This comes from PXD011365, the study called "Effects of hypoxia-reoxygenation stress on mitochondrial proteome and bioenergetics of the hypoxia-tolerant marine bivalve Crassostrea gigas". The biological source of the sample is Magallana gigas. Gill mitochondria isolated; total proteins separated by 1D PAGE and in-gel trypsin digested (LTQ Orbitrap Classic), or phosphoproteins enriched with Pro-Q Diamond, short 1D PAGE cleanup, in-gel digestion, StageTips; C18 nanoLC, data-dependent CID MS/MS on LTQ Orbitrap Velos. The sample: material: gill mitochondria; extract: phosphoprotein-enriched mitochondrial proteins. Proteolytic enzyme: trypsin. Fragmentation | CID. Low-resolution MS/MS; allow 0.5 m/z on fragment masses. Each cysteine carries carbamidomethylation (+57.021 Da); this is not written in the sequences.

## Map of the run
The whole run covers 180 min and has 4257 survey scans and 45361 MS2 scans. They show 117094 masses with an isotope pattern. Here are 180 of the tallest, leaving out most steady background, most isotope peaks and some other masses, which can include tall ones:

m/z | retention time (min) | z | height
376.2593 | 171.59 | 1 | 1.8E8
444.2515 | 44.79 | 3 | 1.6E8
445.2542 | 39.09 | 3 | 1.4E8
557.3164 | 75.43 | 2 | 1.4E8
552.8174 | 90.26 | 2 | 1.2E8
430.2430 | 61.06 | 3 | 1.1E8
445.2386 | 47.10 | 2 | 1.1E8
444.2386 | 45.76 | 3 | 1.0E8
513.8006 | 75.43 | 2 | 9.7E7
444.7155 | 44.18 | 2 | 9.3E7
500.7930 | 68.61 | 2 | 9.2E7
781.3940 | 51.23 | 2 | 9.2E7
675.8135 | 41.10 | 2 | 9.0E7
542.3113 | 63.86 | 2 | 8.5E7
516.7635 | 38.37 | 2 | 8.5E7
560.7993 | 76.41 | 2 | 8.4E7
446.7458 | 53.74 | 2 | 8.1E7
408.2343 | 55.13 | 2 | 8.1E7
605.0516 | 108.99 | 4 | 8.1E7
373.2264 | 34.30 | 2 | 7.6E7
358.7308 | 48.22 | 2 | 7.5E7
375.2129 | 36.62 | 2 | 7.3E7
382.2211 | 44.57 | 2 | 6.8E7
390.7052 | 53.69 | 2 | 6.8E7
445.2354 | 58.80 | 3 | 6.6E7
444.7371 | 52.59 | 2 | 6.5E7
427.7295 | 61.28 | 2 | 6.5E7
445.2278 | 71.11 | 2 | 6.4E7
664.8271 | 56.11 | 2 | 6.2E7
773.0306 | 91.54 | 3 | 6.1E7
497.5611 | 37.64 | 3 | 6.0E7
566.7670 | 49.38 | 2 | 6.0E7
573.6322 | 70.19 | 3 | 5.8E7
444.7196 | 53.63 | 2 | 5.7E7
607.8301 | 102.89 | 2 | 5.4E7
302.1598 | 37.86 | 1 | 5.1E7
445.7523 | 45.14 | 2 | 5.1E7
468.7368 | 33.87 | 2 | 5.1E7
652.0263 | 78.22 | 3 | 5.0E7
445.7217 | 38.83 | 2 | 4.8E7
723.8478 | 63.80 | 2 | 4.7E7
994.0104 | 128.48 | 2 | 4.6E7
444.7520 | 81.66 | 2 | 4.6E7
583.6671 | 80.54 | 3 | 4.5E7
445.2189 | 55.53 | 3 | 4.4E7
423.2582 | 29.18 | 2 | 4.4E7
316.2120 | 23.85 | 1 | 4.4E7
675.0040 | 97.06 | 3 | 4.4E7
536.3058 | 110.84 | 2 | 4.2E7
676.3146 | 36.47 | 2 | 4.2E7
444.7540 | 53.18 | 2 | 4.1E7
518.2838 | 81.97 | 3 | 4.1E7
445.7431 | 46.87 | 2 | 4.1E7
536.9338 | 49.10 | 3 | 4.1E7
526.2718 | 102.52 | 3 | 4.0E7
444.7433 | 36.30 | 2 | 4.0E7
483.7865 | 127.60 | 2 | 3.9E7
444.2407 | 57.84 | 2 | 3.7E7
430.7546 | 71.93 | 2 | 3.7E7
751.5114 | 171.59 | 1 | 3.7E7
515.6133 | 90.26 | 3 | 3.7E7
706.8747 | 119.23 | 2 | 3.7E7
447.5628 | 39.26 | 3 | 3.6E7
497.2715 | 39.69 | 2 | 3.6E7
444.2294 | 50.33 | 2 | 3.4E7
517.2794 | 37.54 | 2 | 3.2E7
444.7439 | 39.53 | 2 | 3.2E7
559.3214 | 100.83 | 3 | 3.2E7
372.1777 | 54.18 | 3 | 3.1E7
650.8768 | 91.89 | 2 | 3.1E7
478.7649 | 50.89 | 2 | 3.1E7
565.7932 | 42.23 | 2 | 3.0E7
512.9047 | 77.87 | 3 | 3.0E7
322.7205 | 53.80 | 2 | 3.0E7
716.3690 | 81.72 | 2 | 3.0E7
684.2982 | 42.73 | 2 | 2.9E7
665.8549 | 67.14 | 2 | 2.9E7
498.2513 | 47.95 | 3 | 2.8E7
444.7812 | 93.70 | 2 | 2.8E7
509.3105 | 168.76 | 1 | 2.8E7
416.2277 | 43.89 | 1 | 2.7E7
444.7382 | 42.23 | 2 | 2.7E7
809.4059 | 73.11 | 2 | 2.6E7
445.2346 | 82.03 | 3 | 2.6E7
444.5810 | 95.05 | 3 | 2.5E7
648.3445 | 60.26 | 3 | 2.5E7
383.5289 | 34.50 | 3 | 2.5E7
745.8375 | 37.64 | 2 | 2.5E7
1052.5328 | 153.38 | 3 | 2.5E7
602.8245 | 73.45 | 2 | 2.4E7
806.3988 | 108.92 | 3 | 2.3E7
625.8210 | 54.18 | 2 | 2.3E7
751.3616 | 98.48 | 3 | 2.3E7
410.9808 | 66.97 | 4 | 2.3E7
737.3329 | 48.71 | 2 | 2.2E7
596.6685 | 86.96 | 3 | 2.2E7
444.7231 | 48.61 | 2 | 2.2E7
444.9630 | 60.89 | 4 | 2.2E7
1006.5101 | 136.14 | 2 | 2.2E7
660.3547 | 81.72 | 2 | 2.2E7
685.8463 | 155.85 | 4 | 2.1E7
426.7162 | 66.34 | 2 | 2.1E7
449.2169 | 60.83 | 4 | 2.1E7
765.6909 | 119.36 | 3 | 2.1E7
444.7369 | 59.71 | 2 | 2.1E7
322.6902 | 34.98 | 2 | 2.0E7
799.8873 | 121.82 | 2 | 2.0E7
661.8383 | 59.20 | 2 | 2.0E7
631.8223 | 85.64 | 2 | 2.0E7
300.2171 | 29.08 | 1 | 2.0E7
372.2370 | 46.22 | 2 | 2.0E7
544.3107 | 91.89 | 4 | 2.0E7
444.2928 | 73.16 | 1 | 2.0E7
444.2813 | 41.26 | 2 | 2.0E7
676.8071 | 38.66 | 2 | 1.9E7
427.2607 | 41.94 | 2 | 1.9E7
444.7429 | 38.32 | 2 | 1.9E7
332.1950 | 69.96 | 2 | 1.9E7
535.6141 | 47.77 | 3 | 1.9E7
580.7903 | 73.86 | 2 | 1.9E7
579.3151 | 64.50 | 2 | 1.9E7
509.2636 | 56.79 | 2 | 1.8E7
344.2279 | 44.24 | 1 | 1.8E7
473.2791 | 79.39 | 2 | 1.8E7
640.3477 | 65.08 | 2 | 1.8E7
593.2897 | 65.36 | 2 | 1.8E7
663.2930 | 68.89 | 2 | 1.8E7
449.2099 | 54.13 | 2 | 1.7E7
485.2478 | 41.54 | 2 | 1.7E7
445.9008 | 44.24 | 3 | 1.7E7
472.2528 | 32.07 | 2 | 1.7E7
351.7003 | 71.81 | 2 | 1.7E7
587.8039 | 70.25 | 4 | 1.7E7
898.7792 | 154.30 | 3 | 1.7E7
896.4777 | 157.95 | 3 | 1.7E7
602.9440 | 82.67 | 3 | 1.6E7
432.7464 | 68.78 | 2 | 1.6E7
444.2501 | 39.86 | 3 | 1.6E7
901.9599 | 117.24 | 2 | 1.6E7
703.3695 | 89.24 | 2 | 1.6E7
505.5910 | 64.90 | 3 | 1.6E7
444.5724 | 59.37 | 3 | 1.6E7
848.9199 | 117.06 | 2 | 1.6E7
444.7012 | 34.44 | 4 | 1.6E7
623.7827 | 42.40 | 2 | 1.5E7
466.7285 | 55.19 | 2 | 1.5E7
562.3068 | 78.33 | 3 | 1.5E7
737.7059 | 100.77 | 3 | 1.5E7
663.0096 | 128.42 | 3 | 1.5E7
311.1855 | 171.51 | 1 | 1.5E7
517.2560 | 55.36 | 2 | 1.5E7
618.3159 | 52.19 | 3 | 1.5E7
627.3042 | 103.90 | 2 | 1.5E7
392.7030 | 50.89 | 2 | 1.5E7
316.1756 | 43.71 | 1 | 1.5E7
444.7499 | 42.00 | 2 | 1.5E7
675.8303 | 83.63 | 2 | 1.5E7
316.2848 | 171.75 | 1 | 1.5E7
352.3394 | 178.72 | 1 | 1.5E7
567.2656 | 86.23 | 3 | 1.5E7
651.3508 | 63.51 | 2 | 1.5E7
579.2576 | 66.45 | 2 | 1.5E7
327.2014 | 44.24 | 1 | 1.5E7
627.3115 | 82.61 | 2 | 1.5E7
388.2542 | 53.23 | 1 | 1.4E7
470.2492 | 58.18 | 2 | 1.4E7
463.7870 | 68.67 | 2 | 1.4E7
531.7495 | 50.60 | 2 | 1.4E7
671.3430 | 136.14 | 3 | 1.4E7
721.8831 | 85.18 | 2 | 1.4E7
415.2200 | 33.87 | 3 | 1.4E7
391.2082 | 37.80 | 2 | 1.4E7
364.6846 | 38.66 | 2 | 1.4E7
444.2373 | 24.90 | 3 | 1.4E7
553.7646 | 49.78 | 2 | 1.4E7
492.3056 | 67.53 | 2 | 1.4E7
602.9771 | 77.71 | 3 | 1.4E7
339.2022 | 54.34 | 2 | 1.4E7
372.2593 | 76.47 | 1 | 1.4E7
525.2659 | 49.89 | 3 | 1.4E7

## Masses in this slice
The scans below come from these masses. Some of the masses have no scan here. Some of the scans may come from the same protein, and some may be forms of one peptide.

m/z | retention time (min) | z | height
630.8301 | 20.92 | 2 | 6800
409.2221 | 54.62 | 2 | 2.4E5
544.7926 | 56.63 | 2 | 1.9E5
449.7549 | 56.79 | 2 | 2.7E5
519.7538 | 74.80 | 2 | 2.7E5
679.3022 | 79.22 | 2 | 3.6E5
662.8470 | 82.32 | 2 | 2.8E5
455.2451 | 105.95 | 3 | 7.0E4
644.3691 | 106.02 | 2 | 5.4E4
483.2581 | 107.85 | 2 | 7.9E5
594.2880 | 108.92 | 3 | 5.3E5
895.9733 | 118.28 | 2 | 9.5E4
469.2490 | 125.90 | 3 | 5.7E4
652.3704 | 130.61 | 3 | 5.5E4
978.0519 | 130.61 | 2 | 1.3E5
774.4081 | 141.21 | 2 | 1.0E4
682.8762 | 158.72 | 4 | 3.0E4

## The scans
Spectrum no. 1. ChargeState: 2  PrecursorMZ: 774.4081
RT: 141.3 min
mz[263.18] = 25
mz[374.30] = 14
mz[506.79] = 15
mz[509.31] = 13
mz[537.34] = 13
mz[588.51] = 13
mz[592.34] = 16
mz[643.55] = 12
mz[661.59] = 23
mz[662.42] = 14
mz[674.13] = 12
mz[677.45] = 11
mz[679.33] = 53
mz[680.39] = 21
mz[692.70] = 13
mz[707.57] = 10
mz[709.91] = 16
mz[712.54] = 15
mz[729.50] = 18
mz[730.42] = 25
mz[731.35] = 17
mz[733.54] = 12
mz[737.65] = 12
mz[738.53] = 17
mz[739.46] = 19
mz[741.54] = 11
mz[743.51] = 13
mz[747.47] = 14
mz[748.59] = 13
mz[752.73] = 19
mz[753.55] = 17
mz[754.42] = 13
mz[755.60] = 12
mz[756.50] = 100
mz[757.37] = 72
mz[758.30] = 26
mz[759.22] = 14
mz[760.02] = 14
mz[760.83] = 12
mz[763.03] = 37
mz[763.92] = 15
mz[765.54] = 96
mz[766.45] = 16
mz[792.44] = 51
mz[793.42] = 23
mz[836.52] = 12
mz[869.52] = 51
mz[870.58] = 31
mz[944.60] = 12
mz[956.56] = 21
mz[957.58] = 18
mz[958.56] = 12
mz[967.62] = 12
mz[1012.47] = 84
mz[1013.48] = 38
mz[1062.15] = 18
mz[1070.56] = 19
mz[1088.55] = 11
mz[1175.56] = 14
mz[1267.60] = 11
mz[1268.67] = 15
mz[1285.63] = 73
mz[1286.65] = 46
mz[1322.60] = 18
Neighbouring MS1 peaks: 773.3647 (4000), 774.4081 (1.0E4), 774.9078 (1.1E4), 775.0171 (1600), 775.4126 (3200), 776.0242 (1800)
Ions assigned:
263.18 y2 +PF
592.34 y6
679.33 y7 +S
792.44 y8 +L
756.50 b7
869.52 b8 +L
956.56 b9 +S
1070.56 b11 +GG
1285.63 b13 +SQ
739.46 b7-NH3
1267.60 b13-H2O
1268.67 b13-NH3
765.54 precursor-H2O^2+
680.39 y7 isotope
793.42 y8 isotope
870.58 b8 isotope
1286.65 b13 isotope
Assignment: QISVQSILSGGSQPF
Match confidence: almost certain, 99%
Source protein: ATP-binding cassette sub-family C member 9 (A0A8W8JNZ9, Magallana gigas)

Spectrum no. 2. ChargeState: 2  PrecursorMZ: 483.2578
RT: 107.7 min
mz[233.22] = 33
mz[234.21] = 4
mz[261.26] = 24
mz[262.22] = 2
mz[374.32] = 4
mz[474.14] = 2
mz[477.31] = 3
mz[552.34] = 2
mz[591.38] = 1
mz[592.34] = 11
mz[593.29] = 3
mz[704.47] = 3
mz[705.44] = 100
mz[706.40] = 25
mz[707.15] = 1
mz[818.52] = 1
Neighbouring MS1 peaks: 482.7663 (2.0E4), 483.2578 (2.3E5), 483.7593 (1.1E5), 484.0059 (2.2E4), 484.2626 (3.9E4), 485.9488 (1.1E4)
Ions assigned:
234.21 y2 +SK
477.31 y4 +GW
592.34 y5 +D
705.44 y6 +L
818.52 y7 +I
261.26 b2 +FI
374.32 b3 +L
233.22 a2
704.47 a6
593.29 y5 isotope
706.40 y6 isotope
Assignment: FILDGWSK
Match confidence: almost certain, 99%
Source protein: Hydroxyacyl-coenzyme A dehydrogenase, mitochondrial (CGI_10007699, K1PLM3, Magallana gigas)

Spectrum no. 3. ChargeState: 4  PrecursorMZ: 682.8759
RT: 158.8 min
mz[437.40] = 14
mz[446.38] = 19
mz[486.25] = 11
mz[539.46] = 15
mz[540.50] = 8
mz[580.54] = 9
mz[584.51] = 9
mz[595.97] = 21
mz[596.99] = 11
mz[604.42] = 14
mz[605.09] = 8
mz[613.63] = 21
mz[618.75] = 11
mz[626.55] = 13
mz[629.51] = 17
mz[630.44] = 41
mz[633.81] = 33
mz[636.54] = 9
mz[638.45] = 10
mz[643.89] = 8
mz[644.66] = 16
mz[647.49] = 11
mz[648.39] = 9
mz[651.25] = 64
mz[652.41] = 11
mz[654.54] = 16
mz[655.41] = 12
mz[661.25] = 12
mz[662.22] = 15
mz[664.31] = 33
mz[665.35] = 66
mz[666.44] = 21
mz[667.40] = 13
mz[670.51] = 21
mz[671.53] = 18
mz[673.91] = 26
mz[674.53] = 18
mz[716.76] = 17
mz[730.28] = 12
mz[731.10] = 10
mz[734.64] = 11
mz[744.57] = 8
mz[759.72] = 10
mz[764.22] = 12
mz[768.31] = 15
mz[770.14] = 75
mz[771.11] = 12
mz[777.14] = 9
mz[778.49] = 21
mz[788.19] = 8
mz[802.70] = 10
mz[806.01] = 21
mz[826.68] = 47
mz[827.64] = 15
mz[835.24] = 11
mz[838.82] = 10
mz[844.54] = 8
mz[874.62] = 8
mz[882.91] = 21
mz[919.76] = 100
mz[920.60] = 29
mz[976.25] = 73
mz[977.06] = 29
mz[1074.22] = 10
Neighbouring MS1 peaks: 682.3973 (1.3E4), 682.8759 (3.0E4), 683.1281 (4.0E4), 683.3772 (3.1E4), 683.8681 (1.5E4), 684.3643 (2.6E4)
Ions assigned:
486.25 y4
734.64 y12^2+
770.14 y13^2+ +A
826.68 y14^2+ +L
919.76 y15^2+ +W
976.25 y16^2+ +I
651.25 y16^3+
778.49 b7
446.38 b8^2+ +I
539.46 b9^2+ +W
595.97 b10^2+ +L
Assignment: QKPIDPVIWLADWLLENNPNKPK
Match confidence: highly likely, 90%
Source protein: Nucleoside diphosphate kinase homolog 5 (A0A8W8NTA7, Magallana gigas)

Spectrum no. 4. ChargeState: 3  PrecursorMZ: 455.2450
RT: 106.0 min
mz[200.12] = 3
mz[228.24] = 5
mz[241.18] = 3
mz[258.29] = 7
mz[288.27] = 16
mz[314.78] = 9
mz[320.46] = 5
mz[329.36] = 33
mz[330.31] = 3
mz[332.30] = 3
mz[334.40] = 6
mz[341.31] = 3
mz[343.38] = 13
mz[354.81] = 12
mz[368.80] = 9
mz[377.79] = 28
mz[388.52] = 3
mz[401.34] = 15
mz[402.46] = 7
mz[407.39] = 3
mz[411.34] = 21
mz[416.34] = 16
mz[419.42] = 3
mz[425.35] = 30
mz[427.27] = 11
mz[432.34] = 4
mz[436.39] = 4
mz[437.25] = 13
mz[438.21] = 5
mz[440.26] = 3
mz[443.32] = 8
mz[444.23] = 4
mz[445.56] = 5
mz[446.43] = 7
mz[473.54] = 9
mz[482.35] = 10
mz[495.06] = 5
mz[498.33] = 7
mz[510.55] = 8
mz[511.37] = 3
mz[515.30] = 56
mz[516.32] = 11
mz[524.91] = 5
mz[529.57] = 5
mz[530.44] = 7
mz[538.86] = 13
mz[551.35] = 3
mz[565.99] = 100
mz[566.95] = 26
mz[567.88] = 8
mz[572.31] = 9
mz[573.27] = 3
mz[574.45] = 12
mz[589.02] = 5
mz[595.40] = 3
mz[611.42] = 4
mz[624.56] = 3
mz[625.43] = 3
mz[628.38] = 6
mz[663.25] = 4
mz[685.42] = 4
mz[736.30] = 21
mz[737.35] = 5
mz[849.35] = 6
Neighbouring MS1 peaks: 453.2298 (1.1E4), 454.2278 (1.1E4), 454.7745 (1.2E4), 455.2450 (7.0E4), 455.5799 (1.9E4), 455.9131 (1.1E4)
Ions assigned:
288.27 y2 +LR
401.34 y3 +L
515.30 y4 +N
628.38 y5 +L
314.78 y5^2+
574.45 y9^2+
736.30 b6
368.80 b6^2+
849.35 b7 +L
425.35 b7^2+
482.35 b8^2+ +N
538.86 b9^2+ +L
595.40 b10^2+ +L
416.34 b7-H2O^2+
516.32 y4 isotope
737.35 b6 isotope
Assignment: TDKDEFLNLLR
Match confidence: almost certain, 99%
Source protein: Eukaryotic translation initiation factor 3 subunit A (A0A8W8INP3, Magallana gigas)

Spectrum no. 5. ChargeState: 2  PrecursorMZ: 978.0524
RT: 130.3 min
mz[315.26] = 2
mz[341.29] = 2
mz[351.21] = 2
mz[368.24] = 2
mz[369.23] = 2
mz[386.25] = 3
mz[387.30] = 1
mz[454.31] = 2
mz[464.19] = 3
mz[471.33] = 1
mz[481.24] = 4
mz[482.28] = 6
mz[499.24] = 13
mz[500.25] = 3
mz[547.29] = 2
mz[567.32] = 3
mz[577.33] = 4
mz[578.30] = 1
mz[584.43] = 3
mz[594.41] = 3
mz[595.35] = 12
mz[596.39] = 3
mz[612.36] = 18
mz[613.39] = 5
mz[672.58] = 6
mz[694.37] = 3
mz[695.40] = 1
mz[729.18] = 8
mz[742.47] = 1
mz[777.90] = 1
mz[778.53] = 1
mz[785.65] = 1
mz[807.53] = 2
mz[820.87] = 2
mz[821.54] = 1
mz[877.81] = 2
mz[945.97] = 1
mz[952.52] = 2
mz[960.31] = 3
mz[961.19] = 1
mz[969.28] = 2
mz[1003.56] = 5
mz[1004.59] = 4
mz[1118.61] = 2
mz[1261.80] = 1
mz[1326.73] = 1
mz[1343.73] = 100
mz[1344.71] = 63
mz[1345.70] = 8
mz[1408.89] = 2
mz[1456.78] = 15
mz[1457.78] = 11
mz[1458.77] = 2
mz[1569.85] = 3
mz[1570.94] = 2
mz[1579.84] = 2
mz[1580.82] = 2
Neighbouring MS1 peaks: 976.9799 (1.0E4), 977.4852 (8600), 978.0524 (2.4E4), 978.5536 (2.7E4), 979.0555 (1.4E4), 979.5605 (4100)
Ions assigned:
547.29 y5
694.37 y6 +F
1003.56 y9 +PVL
1118.61 y10 +D
1343.73 y12 +PQ
672.58 y12^2+
1456.78 y13 +I
729.18 y13^2+
1569.85 y14 +I
386.25 b4
499.24 b5 +I
612.36 b6 +I
952.52 b9 +PQD
369.23 b4-NH3
481.24 b5-H2O
482.28 b5-NH3
594.41 b6-H2O
595.35 b6-NH3
584.43 a6
387.30 b4 isotope
500.25 b5 isotope
596.39 b6-NH3 isotope
613.39 b6 isotope
695.40 y6 isotope
1344.71 y12 isotope
1457.78 y13 isotope
1570.94 y14 isotope
Assignment: SNLAIIPQDPVLFTGTIR
Match confidence: almost certain, 99%
Source protein: ATP-binding cassette sub-family C member 9 (A0A8W8JNZ9, Magallana gigas)

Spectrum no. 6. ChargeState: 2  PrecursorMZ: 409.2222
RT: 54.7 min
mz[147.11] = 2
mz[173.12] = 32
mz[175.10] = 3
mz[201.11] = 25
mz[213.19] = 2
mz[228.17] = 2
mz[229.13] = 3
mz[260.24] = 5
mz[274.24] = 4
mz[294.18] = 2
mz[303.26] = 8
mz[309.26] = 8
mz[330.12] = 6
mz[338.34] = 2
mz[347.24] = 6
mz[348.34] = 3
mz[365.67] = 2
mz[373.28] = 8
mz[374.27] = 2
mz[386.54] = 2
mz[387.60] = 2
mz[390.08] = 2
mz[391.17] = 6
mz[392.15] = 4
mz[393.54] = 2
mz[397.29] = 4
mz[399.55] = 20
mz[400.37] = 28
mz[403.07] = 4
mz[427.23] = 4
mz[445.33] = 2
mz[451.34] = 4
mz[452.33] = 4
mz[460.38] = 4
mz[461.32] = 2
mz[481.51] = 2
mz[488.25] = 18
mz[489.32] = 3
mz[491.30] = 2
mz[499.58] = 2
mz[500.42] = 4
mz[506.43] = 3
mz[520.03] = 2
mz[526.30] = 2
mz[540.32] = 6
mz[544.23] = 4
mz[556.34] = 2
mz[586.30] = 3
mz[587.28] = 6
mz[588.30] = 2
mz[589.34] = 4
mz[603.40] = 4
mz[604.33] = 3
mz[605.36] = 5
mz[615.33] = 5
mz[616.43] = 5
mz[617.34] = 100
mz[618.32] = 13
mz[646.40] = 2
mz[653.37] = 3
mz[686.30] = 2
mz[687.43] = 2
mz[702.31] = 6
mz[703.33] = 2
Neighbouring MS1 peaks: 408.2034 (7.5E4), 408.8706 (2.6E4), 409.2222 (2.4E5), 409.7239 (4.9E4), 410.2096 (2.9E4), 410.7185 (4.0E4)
Ions assigned:
175.10 y1 +R
274.24 y2 +V
373.28 y3 +V
488.25 y4 +D
617.34 y5 +E
309.26 y5^2+
201.11 b2 +SL
330.12 b3 +E
544.23 b5 +DV
427.23 b4-H2O
526.30 b5-H2O
173.12 a2
400.37 precursor-H2O^2+
374.27 y3 isotope
489.32 y4 isotope
618.32 y5 isotope
Assignment: SLEDVVR
Match confidence: highly likely, 85%
Source protein: Eukaryotic translation initiation factor 3 subunit A (A0A8W8INP3, Magallana gigas)

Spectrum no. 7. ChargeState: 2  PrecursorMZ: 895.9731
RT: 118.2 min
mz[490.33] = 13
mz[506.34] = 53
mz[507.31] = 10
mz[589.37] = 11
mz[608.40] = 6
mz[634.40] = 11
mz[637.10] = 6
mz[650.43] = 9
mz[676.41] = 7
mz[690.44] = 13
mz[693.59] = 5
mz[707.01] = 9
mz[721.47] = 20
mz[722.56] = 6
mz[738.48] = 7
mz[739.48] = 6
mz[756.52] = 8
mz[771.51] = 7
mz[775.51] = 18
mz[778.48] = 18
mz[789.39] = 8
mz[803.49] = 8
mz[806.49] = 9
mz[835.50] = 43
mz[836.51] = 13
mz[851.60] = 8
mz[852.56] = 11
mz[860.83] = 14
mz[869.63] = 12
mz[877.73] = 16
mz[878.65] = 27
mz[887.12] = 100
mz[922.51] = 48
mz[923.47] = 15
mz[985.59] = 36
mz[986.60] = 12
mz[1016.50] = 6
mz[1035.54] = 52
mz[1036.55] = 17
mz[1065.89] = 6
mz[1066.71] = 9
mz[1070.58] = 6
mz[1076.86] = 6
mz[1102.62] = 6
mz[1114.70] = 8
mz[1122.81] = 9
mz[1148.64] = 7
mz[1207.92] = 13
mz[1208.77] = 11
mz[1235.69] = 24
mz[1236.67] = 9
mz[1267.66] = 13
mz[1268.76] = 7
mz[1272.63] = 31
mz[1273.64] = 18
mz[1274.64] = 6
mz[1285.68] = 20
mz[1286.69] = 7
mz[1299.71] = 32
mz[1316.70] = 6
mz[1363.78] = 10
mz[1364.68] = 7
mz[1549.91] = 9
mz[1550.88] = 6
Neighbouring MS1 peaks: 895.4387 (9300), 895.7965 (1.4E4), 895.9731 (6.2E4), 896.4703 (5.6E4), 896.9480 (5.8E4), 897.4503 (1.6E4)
Compared with scan 1, this peptide measures about 243.13 Da heavier. The peaks in common include that scan's b7, b8, b11 and b13. Moved by the same mass: scan 1's y2 to 506.34 (y4 here), y6 to 835.50 (y8 here), y7 to 922.51 (y9 here), y8 to 1035.54 (y10 here).
Ions assigned:
506.34 y4
634.40 y5 +Q
721.47 y6 +S
778.48 y7 +G
835.50 y8 +G
922.51 y9 +S
1035.54 y10 +L
1148.64 y11 +I
1235.69 y12 +S
1363.78 y13 +Q
1549.91 y15 +SV
775.51 y15^2+
756.52 b7
869.63 b8 +L
1070.58 b11 +SGG
1285.68 b13 +SQ
738.48 b7-H2O
851.60 b8-H2O
852.56 b8-NH3
1267.66 b13-H2O
985.59 a10
887.12 precursor-H2O^2+
507.31 y4 isotope
722.56 y6 isotope
836.51 y8 isotope
923.47 y9 isotope
1036.55 y10 isotope
1236.67 y12 isotope
1286.69 b13 isotope
1364.68 y13 isotope
1550.88 y15 isotope
Assignment: QISVQSILSGGSQPFSR
Match confidence: almost certain, 99%
Source protein: ATP-binding cassette sub-family C member 9 (A0A8W8JNZ9, Magallana gigas)

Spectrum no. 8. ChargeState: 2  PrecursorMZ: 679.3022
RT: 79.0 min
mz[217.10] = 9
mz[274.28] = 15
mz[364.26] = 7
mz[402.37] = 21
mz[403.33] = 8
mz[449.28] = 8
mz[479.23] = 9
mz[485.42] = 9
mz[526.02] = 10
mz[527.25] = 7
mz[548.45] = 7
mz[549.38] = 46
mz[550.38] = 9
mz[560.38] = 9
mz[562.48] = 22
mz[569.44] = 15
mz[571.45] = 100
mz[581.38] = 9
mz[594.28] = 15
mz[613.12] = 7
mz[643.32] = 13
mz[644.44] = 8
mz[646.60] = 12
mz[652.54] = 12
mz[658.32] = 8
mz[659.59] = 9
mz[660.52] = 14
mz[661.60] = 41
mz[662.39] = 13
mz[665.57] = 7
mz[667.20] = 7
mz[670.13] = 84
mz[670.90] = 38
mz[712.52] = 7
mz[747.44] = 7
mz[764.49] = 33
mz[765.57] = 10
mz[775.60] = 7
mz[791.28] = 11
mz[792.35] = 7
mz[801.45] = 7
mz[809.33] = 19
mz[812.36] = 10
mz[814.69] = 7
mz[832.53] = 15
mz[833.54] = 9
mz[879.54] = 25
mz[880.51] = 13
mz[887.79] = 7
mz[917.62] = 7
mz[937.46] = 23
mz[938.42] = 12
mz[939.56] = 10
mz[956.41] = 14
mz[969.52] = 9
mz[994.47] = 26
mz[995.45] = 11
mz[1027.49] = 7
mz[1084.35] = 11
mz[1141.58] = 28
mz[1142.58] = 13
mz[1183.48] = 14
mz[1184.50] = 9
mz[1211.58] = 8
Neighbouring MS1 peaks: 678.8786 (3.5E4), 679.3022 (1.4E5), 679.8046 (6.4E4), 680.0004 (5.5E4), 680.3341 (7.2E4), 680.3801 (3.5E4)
Ions assigned:
274.28 y2 +VR
402.37 y3 +Q
549.38 y4 +F
764.49 y6 +SQ
879.54 y7 +D
994.47 y8 +D
1141.58 y9 +F
571.45 y9^2+
217.10 b2 +SE
364.26 b3 +F
479.23 b4 +D
594.28 b5 +D
809.33 b7 +SQ
956.41 b8 +F
1084.35 b9 +Q
1183.48 b10 +V
747.44 y6-NH3
791.28 b7-H2O
670.13 precursor-H2O^2+
403.33 y3 isotope
550.38 y4 isotope
765.57 y6 isotope
880.51 y7 isotope
995.45 y8 isotope
1142.58 y9 isotope
1184.50 b10 isotope
Assignment: SEFDDSQFQVR
Match confidence: almost certain, 99%
Source protein: PX domain-containing protein (A0A8W8L105, Magallana gigas)

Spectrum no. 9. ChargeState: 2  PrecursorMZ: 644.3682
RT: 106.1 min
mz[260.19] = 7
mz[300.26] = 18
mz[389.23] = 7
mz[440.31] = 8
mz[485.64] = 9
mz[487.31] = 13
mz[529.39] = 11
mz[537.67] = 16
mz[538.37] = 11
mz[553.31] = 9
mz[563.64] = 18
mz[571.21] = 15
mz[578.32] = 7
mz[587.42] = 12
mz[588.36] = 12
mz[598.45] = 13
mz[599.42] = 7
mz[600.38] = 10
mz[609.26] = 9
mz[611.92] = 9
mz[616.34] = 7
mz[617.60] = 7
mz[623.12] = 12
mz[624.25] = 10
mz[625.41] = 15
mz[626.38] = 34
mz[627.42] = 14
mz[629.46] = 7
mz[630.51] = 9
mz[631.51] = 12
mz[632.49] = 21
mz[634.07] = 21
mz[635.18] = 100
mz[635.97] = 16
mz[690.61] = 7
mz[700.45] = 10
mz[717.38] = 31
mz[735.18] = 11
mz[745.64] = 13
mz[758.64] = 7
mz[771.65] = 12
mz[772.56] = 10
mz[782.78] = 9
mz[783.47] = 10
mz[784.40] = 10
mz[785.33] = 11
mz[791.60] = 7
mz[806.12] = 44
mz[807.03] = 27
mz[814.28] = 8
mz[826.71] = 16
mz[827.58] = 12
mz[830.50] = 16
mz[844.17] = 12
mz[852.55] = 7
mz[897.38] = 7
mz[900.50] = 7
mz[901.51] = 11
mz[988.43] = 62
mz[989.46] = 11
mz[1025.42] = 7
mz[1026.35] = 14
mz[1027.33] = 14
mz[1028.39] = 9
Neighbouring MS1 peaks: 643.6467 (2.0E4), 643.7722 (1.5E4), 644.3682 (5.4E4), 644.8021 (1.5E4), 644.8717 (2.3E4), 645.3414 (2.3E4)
Ions assigned:
260.19 y2 +LK
487.31 y4 +VQ
717.38 y6 +ET
830.50 y7 +L
901.51 y8 +A
988.43 y9 +S
300.26 b2 +LW
571.21 b5 +SAL
900.50 b8 +ETV
440.31 b4-H2O
553.31 b5-H2O
783.47 b7-H2O
700.45 b6 or y6-NH3
635.18 precursor-H2O^2+
989.46 y9 isotope
Assignment: LWSALETVQLK
Match confidence: almost certain, 99%
Source protein: ATP-binding cassette sub-family C member 9 (A0A8W8JNZ9, Magallana gigas)

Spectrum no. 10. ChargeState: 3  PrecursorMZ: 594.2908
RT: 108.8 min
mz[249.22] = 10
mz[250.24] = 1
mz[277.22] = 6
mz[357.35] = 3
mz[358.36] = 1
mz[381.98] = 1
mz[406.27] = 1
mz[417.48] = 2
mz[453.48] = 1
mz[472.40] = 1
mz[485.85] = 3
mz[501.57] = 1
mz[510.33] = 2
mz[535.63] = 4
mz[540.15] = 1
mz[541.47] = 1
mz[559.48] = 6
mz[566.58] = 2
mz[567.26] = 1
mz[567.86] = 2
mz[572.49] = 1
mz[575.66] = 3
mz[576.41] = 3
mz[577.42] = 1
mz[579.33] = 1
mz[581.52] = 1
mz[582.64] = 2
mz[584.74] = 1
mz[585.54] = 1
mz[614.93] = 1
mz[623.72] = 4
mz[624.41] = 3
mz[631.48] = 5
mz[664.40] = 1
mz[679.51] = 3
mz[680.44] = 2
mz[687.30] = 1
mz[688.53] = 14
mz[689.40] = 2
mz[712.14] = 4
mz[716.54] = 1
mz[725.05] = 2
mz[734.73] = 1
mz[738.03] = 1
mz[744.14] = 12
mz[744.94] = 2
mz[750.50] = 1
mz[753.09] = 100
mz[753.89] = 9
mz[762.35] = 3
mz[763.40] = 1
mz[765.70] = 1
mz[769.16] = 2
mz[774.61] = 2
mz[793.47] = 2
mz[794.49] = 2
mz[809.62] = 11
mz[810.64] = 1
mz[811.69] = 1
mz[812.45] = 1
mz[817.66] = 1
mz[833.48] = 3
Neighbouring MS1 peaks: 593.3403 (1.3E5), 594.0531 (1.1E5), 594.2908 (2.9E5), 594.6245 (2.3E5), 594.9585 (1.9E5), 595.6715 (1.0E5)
Ions assigned:
833.48 y7
417.48 y7^2+
485.85 y8^2+ +H
559.48 y9^2+ +F
688.53 y11^2+ +EE
753.09 y12^2+ +E
809.62 y13^2+ +L
277.22 b2 +YL
679.51 y11-H2O^2+
744.14 y12-H2O^2+
249.22 a2
Assignment: YLEEEFHPLGLYDR
Match confidence: almost certain, 99%
Source protein: Eukaryotic translation initiation factor 3 subunit A (A0A8W8INP3, Magallana gigas)

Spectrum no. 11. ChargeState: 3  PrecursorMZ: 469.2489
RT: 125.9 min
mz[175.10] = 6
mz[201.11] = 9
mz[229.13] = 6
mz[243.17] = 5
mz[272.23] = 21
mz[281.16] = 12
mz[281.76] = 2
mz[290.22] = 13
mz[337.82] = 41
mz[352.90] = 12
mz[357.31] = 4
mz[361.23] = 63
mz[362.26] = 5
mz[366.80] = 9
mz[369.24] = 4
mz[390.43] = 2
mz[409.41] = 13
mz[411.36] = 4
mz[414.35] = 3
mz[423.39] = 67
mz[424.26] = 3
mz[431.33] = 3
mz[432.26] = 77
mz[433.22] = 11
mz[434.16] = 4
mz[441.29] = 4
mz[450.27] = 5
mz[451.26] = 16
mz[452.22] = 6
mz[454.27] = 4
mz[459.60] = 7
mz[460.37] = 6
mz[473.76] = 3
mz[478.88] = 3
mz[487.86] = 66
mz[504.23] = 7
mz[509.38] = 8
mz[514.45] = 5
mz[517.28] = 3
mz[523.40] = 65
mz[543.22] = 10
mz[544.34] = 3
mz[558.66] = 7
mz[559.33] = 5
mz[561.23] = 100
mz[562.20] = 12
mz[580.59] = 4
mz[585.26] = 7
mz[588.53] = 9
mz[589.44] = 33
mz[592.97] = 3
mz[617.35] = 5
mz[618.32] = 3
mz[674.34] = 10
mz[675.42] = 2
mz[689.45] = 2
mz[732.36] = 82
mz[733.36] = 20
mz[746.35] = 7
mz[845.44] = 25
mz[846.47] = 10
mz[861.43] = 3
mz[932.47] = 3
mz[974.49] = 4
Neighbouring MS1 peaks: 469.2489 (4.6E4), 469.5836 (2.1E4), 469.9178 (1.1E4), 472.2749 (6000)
Ions assigned:
175.10 y1 +R
290.22 y2 +D
361.23 y3 +A
432.26 y4 +A
561.23 y5 +E
281.16 y5^2+
674.34 y6 +I
337.82 y6^2+
411.36 y7^2+ +F
589.44 y10^2+ +KDL
229.13 b2 +DI
357.31 b3 +K
585.26 b5 +DL
732.36 b6 +F
366.80 b6^2+
845.44 b7 +I
423.39 b7^2+
974.49 b8 +E
487.86 b8^2+
523.40 b9^2+ +A
543.22 y5-H2O
454.27 b4-H2O
201.11 a2
272.23 y2-H2O or y5-H2O^2+
362.26 y3 isotope
433.22 y4 isotope
544.34 y5-H2O isotope
562.20 y5 isotope
675.42 y6 isotope
733.36 b6 isotope
846.47 b7 isotope
Assignment: DIKDLFIEAADR
Match confidence: almost certain, 99%
Source protein: PX domain-containing protein (A0A8W8L105, Magallana gigas)

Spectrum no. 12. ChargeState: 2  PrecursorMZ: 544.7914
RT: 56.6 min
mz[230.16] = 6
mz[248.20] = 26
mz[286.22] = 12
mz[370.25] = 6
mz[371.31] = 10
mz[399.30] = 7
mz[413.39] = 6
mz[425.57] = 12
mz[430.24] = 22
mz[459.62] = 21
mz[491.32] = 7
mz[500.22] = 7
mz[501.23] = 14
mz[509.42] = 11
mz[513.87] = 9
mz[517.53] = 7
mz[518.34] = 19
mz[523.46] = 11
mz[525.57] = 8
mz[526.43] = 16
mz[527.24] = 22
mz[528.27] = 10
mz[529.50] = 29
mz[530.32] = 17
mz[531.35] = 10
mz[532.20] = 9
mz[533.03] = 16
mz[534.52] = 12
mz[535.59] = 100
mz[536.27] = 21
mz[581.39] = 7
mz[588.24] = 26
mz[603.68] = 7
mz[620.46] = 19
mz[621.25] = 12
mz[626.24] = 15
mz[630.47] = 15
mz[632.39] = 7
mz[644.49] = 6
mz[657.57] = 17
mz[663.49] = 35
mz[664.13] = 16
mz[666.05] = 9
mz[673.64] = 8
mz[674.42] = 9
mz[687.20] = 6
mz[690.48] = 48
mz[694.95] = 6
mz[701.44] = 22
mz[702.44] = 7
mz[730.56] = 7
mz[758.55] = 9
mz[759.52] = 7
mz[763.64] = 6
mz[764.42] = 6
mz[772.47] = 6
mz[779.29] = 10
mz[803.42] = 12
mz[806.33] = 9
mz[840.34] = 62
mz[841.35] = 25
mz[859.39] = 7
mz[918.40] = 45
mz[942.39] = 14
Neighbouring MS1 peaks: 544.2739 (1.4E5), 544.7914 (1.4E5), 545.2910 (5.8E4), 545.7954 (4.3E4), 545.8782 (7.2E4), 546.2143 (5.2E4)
Ions assigned:
690.48 y6
803.42 y7 +I
918.40 y8 +D
509.42 y9^2+ +V
286.22 b3 +AVD
399.30 b4 +I
630.47 b6 +CA
758.55 b7 +Q
942.39 b9 +AL
371.31 a4
535.59 precursor-H2O^2+
Assignment: AVDICAQALK
Match confidence: almost certain, 99%
Source protein: PX domain-containing protein (A0A8W8L105, Magallana gigas)

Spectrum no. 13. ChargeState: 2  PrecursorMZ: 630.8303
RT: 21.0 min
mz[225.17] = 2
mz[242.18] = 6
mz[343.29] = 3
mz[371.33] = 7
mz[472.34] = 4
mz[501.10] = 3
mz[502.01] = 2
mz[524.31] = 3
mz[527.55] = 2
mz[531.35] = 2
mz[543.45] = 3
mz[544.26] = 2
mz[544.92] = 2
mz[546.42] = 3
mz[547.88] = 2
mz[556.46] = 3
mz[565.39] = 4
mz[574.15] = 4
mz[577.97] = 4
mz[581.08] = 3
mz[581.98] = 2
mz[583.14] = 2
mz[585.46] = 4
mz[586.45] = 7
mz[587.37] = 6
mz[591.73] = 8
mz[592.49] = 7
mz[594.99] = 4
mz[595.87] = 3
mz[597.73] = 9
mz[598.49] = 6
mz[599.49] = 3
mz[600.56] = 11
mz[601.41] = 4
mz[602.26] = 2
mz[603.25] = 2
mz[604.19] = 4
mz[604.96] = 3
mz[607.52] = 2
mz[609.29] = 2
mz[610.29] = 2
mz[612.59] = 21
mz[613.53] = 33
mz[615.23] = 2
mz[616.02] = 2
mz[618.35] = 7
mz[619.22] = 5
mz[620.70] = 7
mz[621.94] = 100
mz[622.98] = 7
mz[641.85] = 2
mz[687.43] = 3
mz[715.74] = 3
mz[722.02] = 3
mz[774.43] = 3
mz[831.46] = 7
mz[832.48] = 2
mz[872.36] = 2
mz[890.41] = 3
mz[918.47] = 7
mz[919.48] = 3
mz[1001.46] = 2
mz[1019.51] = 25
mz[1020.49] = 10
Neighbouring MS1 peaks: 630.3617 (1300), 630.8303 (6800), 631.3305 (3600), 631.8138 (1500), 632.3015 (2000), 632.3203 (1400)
Ions assigned:
371.33 y3 +PVR
472.34 y4 +T
586.45 y5 +N
687.43 y6 +T
774.43 y7 +S
831.46 y8 +G
918.47 y9 +S
1019.51 y10 +T
242.18 b2 +LQ
343.29 b3 +T
890.41 b9
1001.46 y10-H2O
225.17 b2-NH3
872.36 b9-H2O
621.94 precursor-H2O^2+
832.48 y8 isotope
919.48 y9 isotope
1020.49 y10 isotope
Assignment: LQTSGSTNTPVR
Match confidence: almost certain, 99%
Source protein: WD repeat-containing protein 20 (CGI_10017619, K1QA20, Magallana gigas)

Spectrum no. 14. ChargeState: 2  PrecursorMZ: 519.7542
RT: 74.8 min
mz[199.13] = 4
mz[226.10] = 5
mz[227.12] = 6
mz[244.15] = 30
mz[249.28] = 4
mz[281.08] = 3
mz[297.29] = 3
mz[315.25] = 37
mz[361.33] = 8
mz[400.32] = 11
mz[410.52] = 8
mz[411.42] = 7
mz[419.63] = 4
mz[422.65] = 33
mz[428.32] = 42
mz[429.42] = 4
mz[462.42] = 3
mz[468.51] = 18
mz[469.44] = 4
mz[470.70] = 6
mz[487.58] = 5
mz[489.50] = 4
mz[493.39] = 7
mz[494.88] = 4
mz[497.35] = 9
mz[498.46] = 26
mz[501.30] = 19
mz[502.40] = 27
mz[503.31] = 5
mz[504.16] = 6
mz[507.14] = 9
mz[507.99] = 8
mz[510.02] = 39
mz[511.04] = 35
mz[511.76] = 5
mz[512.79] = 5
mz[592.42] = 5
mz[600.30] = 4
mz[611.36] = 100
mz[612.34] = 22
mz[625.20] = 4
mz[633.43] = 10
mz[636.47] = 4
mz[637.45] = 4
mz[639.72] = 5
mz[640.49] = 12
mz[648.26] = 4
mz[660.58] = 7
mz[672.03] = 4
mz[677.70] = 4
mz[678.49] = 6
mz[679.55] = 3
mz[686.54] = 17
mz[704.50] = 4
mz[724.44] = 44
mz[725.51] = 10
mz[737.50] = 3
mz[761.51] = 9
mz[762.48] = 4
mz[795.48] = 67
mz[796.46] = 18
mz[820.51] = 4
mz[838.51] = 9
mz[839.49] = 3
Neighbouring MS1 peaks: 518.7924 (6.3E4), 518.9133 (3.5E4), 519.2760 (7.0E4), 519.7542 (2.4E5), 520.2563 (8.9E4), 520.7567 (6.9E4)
Ions assigned:
361.33 y2 +WR
611.36 y4 +SY
724.44 y5 +I
795.48 y6 +A
244.15 b2 +DQ
315.25 b3 +A
428.32 b4 +I
678.49 b6 +SY
226.10 b2-H2O
227.12 b2-NH3
497.35 b5-H2O
400.32 a4
429.42 b4 isotope
612.34 y4 isotope
679.55 b6 isotope
725.51 y5 isotope
796.46 y6 isotope
Assignment: DQAISYWR
Match confidence: almost certain, 99%
Source protein: Nucleoside diphosphate kinase homolog 5 (A0A8W8NTA7, Magallana gigas)

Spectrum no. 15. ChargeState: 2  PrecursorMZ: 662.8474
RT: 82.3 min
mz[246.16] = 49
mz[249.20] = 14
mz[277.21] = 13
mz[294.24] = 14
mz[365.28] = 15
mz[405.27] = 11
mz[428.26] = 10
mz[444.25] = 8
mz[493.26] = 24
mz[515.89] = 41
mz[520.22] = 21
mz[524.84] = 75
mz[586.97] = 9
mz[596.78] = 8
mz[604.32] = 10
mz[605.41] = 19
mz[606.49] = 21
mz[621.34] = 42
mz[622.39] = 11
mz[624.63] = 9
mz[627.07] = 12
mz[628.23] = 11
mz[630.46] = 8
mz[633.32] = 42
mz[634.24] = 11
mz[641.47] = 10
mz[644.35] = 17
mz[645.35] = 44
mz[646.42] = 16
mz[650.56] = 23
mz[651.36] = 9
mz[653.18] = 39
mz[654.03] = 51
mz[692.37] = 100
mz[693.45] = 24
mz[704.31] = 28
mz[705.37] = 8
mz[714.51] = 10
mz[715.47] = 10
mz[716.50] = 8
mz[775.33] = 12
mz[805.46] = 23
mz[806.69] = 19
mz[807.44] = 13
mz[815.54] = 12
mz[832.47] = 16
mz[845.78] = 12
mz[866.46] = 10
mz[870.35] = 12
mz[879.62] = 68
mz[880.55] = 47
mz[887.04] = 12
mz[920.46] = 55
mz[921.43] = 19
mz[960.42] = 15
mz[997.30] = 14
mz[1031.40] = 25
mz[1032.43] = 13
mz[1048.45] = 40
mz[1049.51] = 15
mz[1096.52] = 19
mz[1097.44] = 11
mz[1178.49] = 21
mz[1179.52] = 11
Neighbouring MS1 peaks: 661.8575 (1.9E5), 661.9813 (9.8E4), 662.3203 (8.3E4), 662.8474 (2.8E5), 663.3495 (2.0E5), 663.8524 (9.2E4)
Ions assigned:
294.24 y2 +FK
365.28 y3 +A
493.26 y4 +Q
621.34 y5 +Q
692.37 y6 +A
805.46 y7 +I
920.46 y8 +D
1048.45 y9 +Q
524.84 y9^2+
606.49 y10^2+ +Y
277.21 b2 +LY
405.27 b3 +Q
520.22 b4 +D
633.32 b5 +I
704.31 b6 +A
832.47 b7 +Q
960.42 b8 +Q
1031.40 b9 +A
1178.49 b10 +F
604.32 y5-NH3
249.20 a2
654.03 precursor-H2O^2+
622.39 y5 isotope
634.24 b5 isotope
693.45 y6 isotope
705.37 b6 isotope
921.43 y8 isotope
1032.43 b9 isotope
1049.51 y9 isotope
1179.52 b10 isotope
Assignment: LYQDIAQQAFK
Match confidence: almost certain, 99%
Source protein: Eukaryotic translation initiation factor 3 subunit A (A0A8W8INP3, Magallana gigas)

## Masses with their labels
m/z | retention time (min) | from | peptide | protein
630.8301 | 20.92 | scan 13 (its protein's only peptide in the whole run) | LQTSGSTNTPVR | WD repeat-containing protein 20 (K1QA20) (rests on one peptide)
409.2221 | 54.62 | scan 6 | SLEDVVR | Eukaryotic translation initiation factor 3 subunit A (A0A8W8INP3)
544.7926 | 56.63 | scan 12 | AVDICAQALK | PX domain-containing protein (A0A8W8L105)
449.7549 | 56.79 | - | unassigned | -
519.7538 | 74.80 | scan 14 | DQAISYWR | Nucleoside diphosphate kinase homolog 5 (A0A8W8NTA7)
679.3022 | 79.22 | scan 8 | SEFDDSQFQVR | PX domain-containing protein (A0A8W8L105)
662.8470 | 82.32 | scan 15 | LYQDIAQQAFK | Eukaryotic translation initiation factor 3 subunit A (A0A8W8INP3)
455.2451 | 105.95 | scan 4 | TDKDEFLNLLR | Eukaryotic translation initiation factor 3 subunit A (A0A8W8INP3)
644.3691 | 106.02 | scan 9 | LWSALETVQLK | ATP-binding cassette sub-family C member 9 (A0A8W8JNZ9)
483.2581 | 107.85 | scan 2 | FILDGWSK | Hydroxyacyl-coenzyme A dehydrogenase, mitochondrial (K1PLM3)
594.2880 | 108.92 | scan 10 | YLEEEFHPLGLYDR | Eukaryotic translation initiation factor 3 subunit A (A0A8W8INP3)
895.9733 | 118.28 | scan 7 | QISVQSILSGGSQPFSR | ATP-binding cassette sub-family C member 9 (A0A8W8JNZ9)
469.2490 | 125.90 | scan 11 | DIKDLFIEAADR | PX domain-containing protein (A0A8W8L105)
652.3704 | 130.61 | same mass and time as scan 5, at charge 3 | SNLAIIPQDPVLFTGTIR | ATP-binding cassette sub-family C member 9 (A0A8W8JNZ9)
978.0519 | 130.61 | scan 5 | SNLAIIPQDPVLFTGTIR | ATP-binding cassette sub-family C member 9 (A0A8W8JNZ9)
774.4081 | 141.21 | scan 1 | QISVQSILSGGSQPF | ATP-binding cassette sub-family C member 9 (A0A8W8JNZ9)
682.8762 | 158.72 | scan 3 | QKPIDPVIWLADWLLENNPNKPK | Nucleoside diphosphate kinase homolog 5 (A0A8W8NTA7)

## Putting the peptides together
- Scans 1, 5, 7 and 9: 4 peptides of ATP-binding cassette sub-family C member 9 (A0A8W8JNZ9, Magallana gigas). These scans cover residues 1101-1117, 1585-1602 and 1616-1626 of its 1748 residues.
- Scans 3 and 14: 2 peptides of Nucleoside diphosphate kinase homolog 5 (A0A8W8NTA7, Magallana gigas). These scans cover residues 90-97 and 182-204 of its 214 residues.
- Scans 4, 6, 10 and 15: 4 peptides of Eukaryotic translation initiation factor 3 subunit A (A0A8W8INP3, Magallana gigas). These scans cover residues 85-91, 173-183, 393-406 and 751-761 of its 1208 residues.
- Scans 8, 11 and 12: 3 peptides of PX domain-containing protein (A0A8W8L105, Magallana gigas). These scans cover residues 103-113, 288-297 and 419-430 of its 500 residues.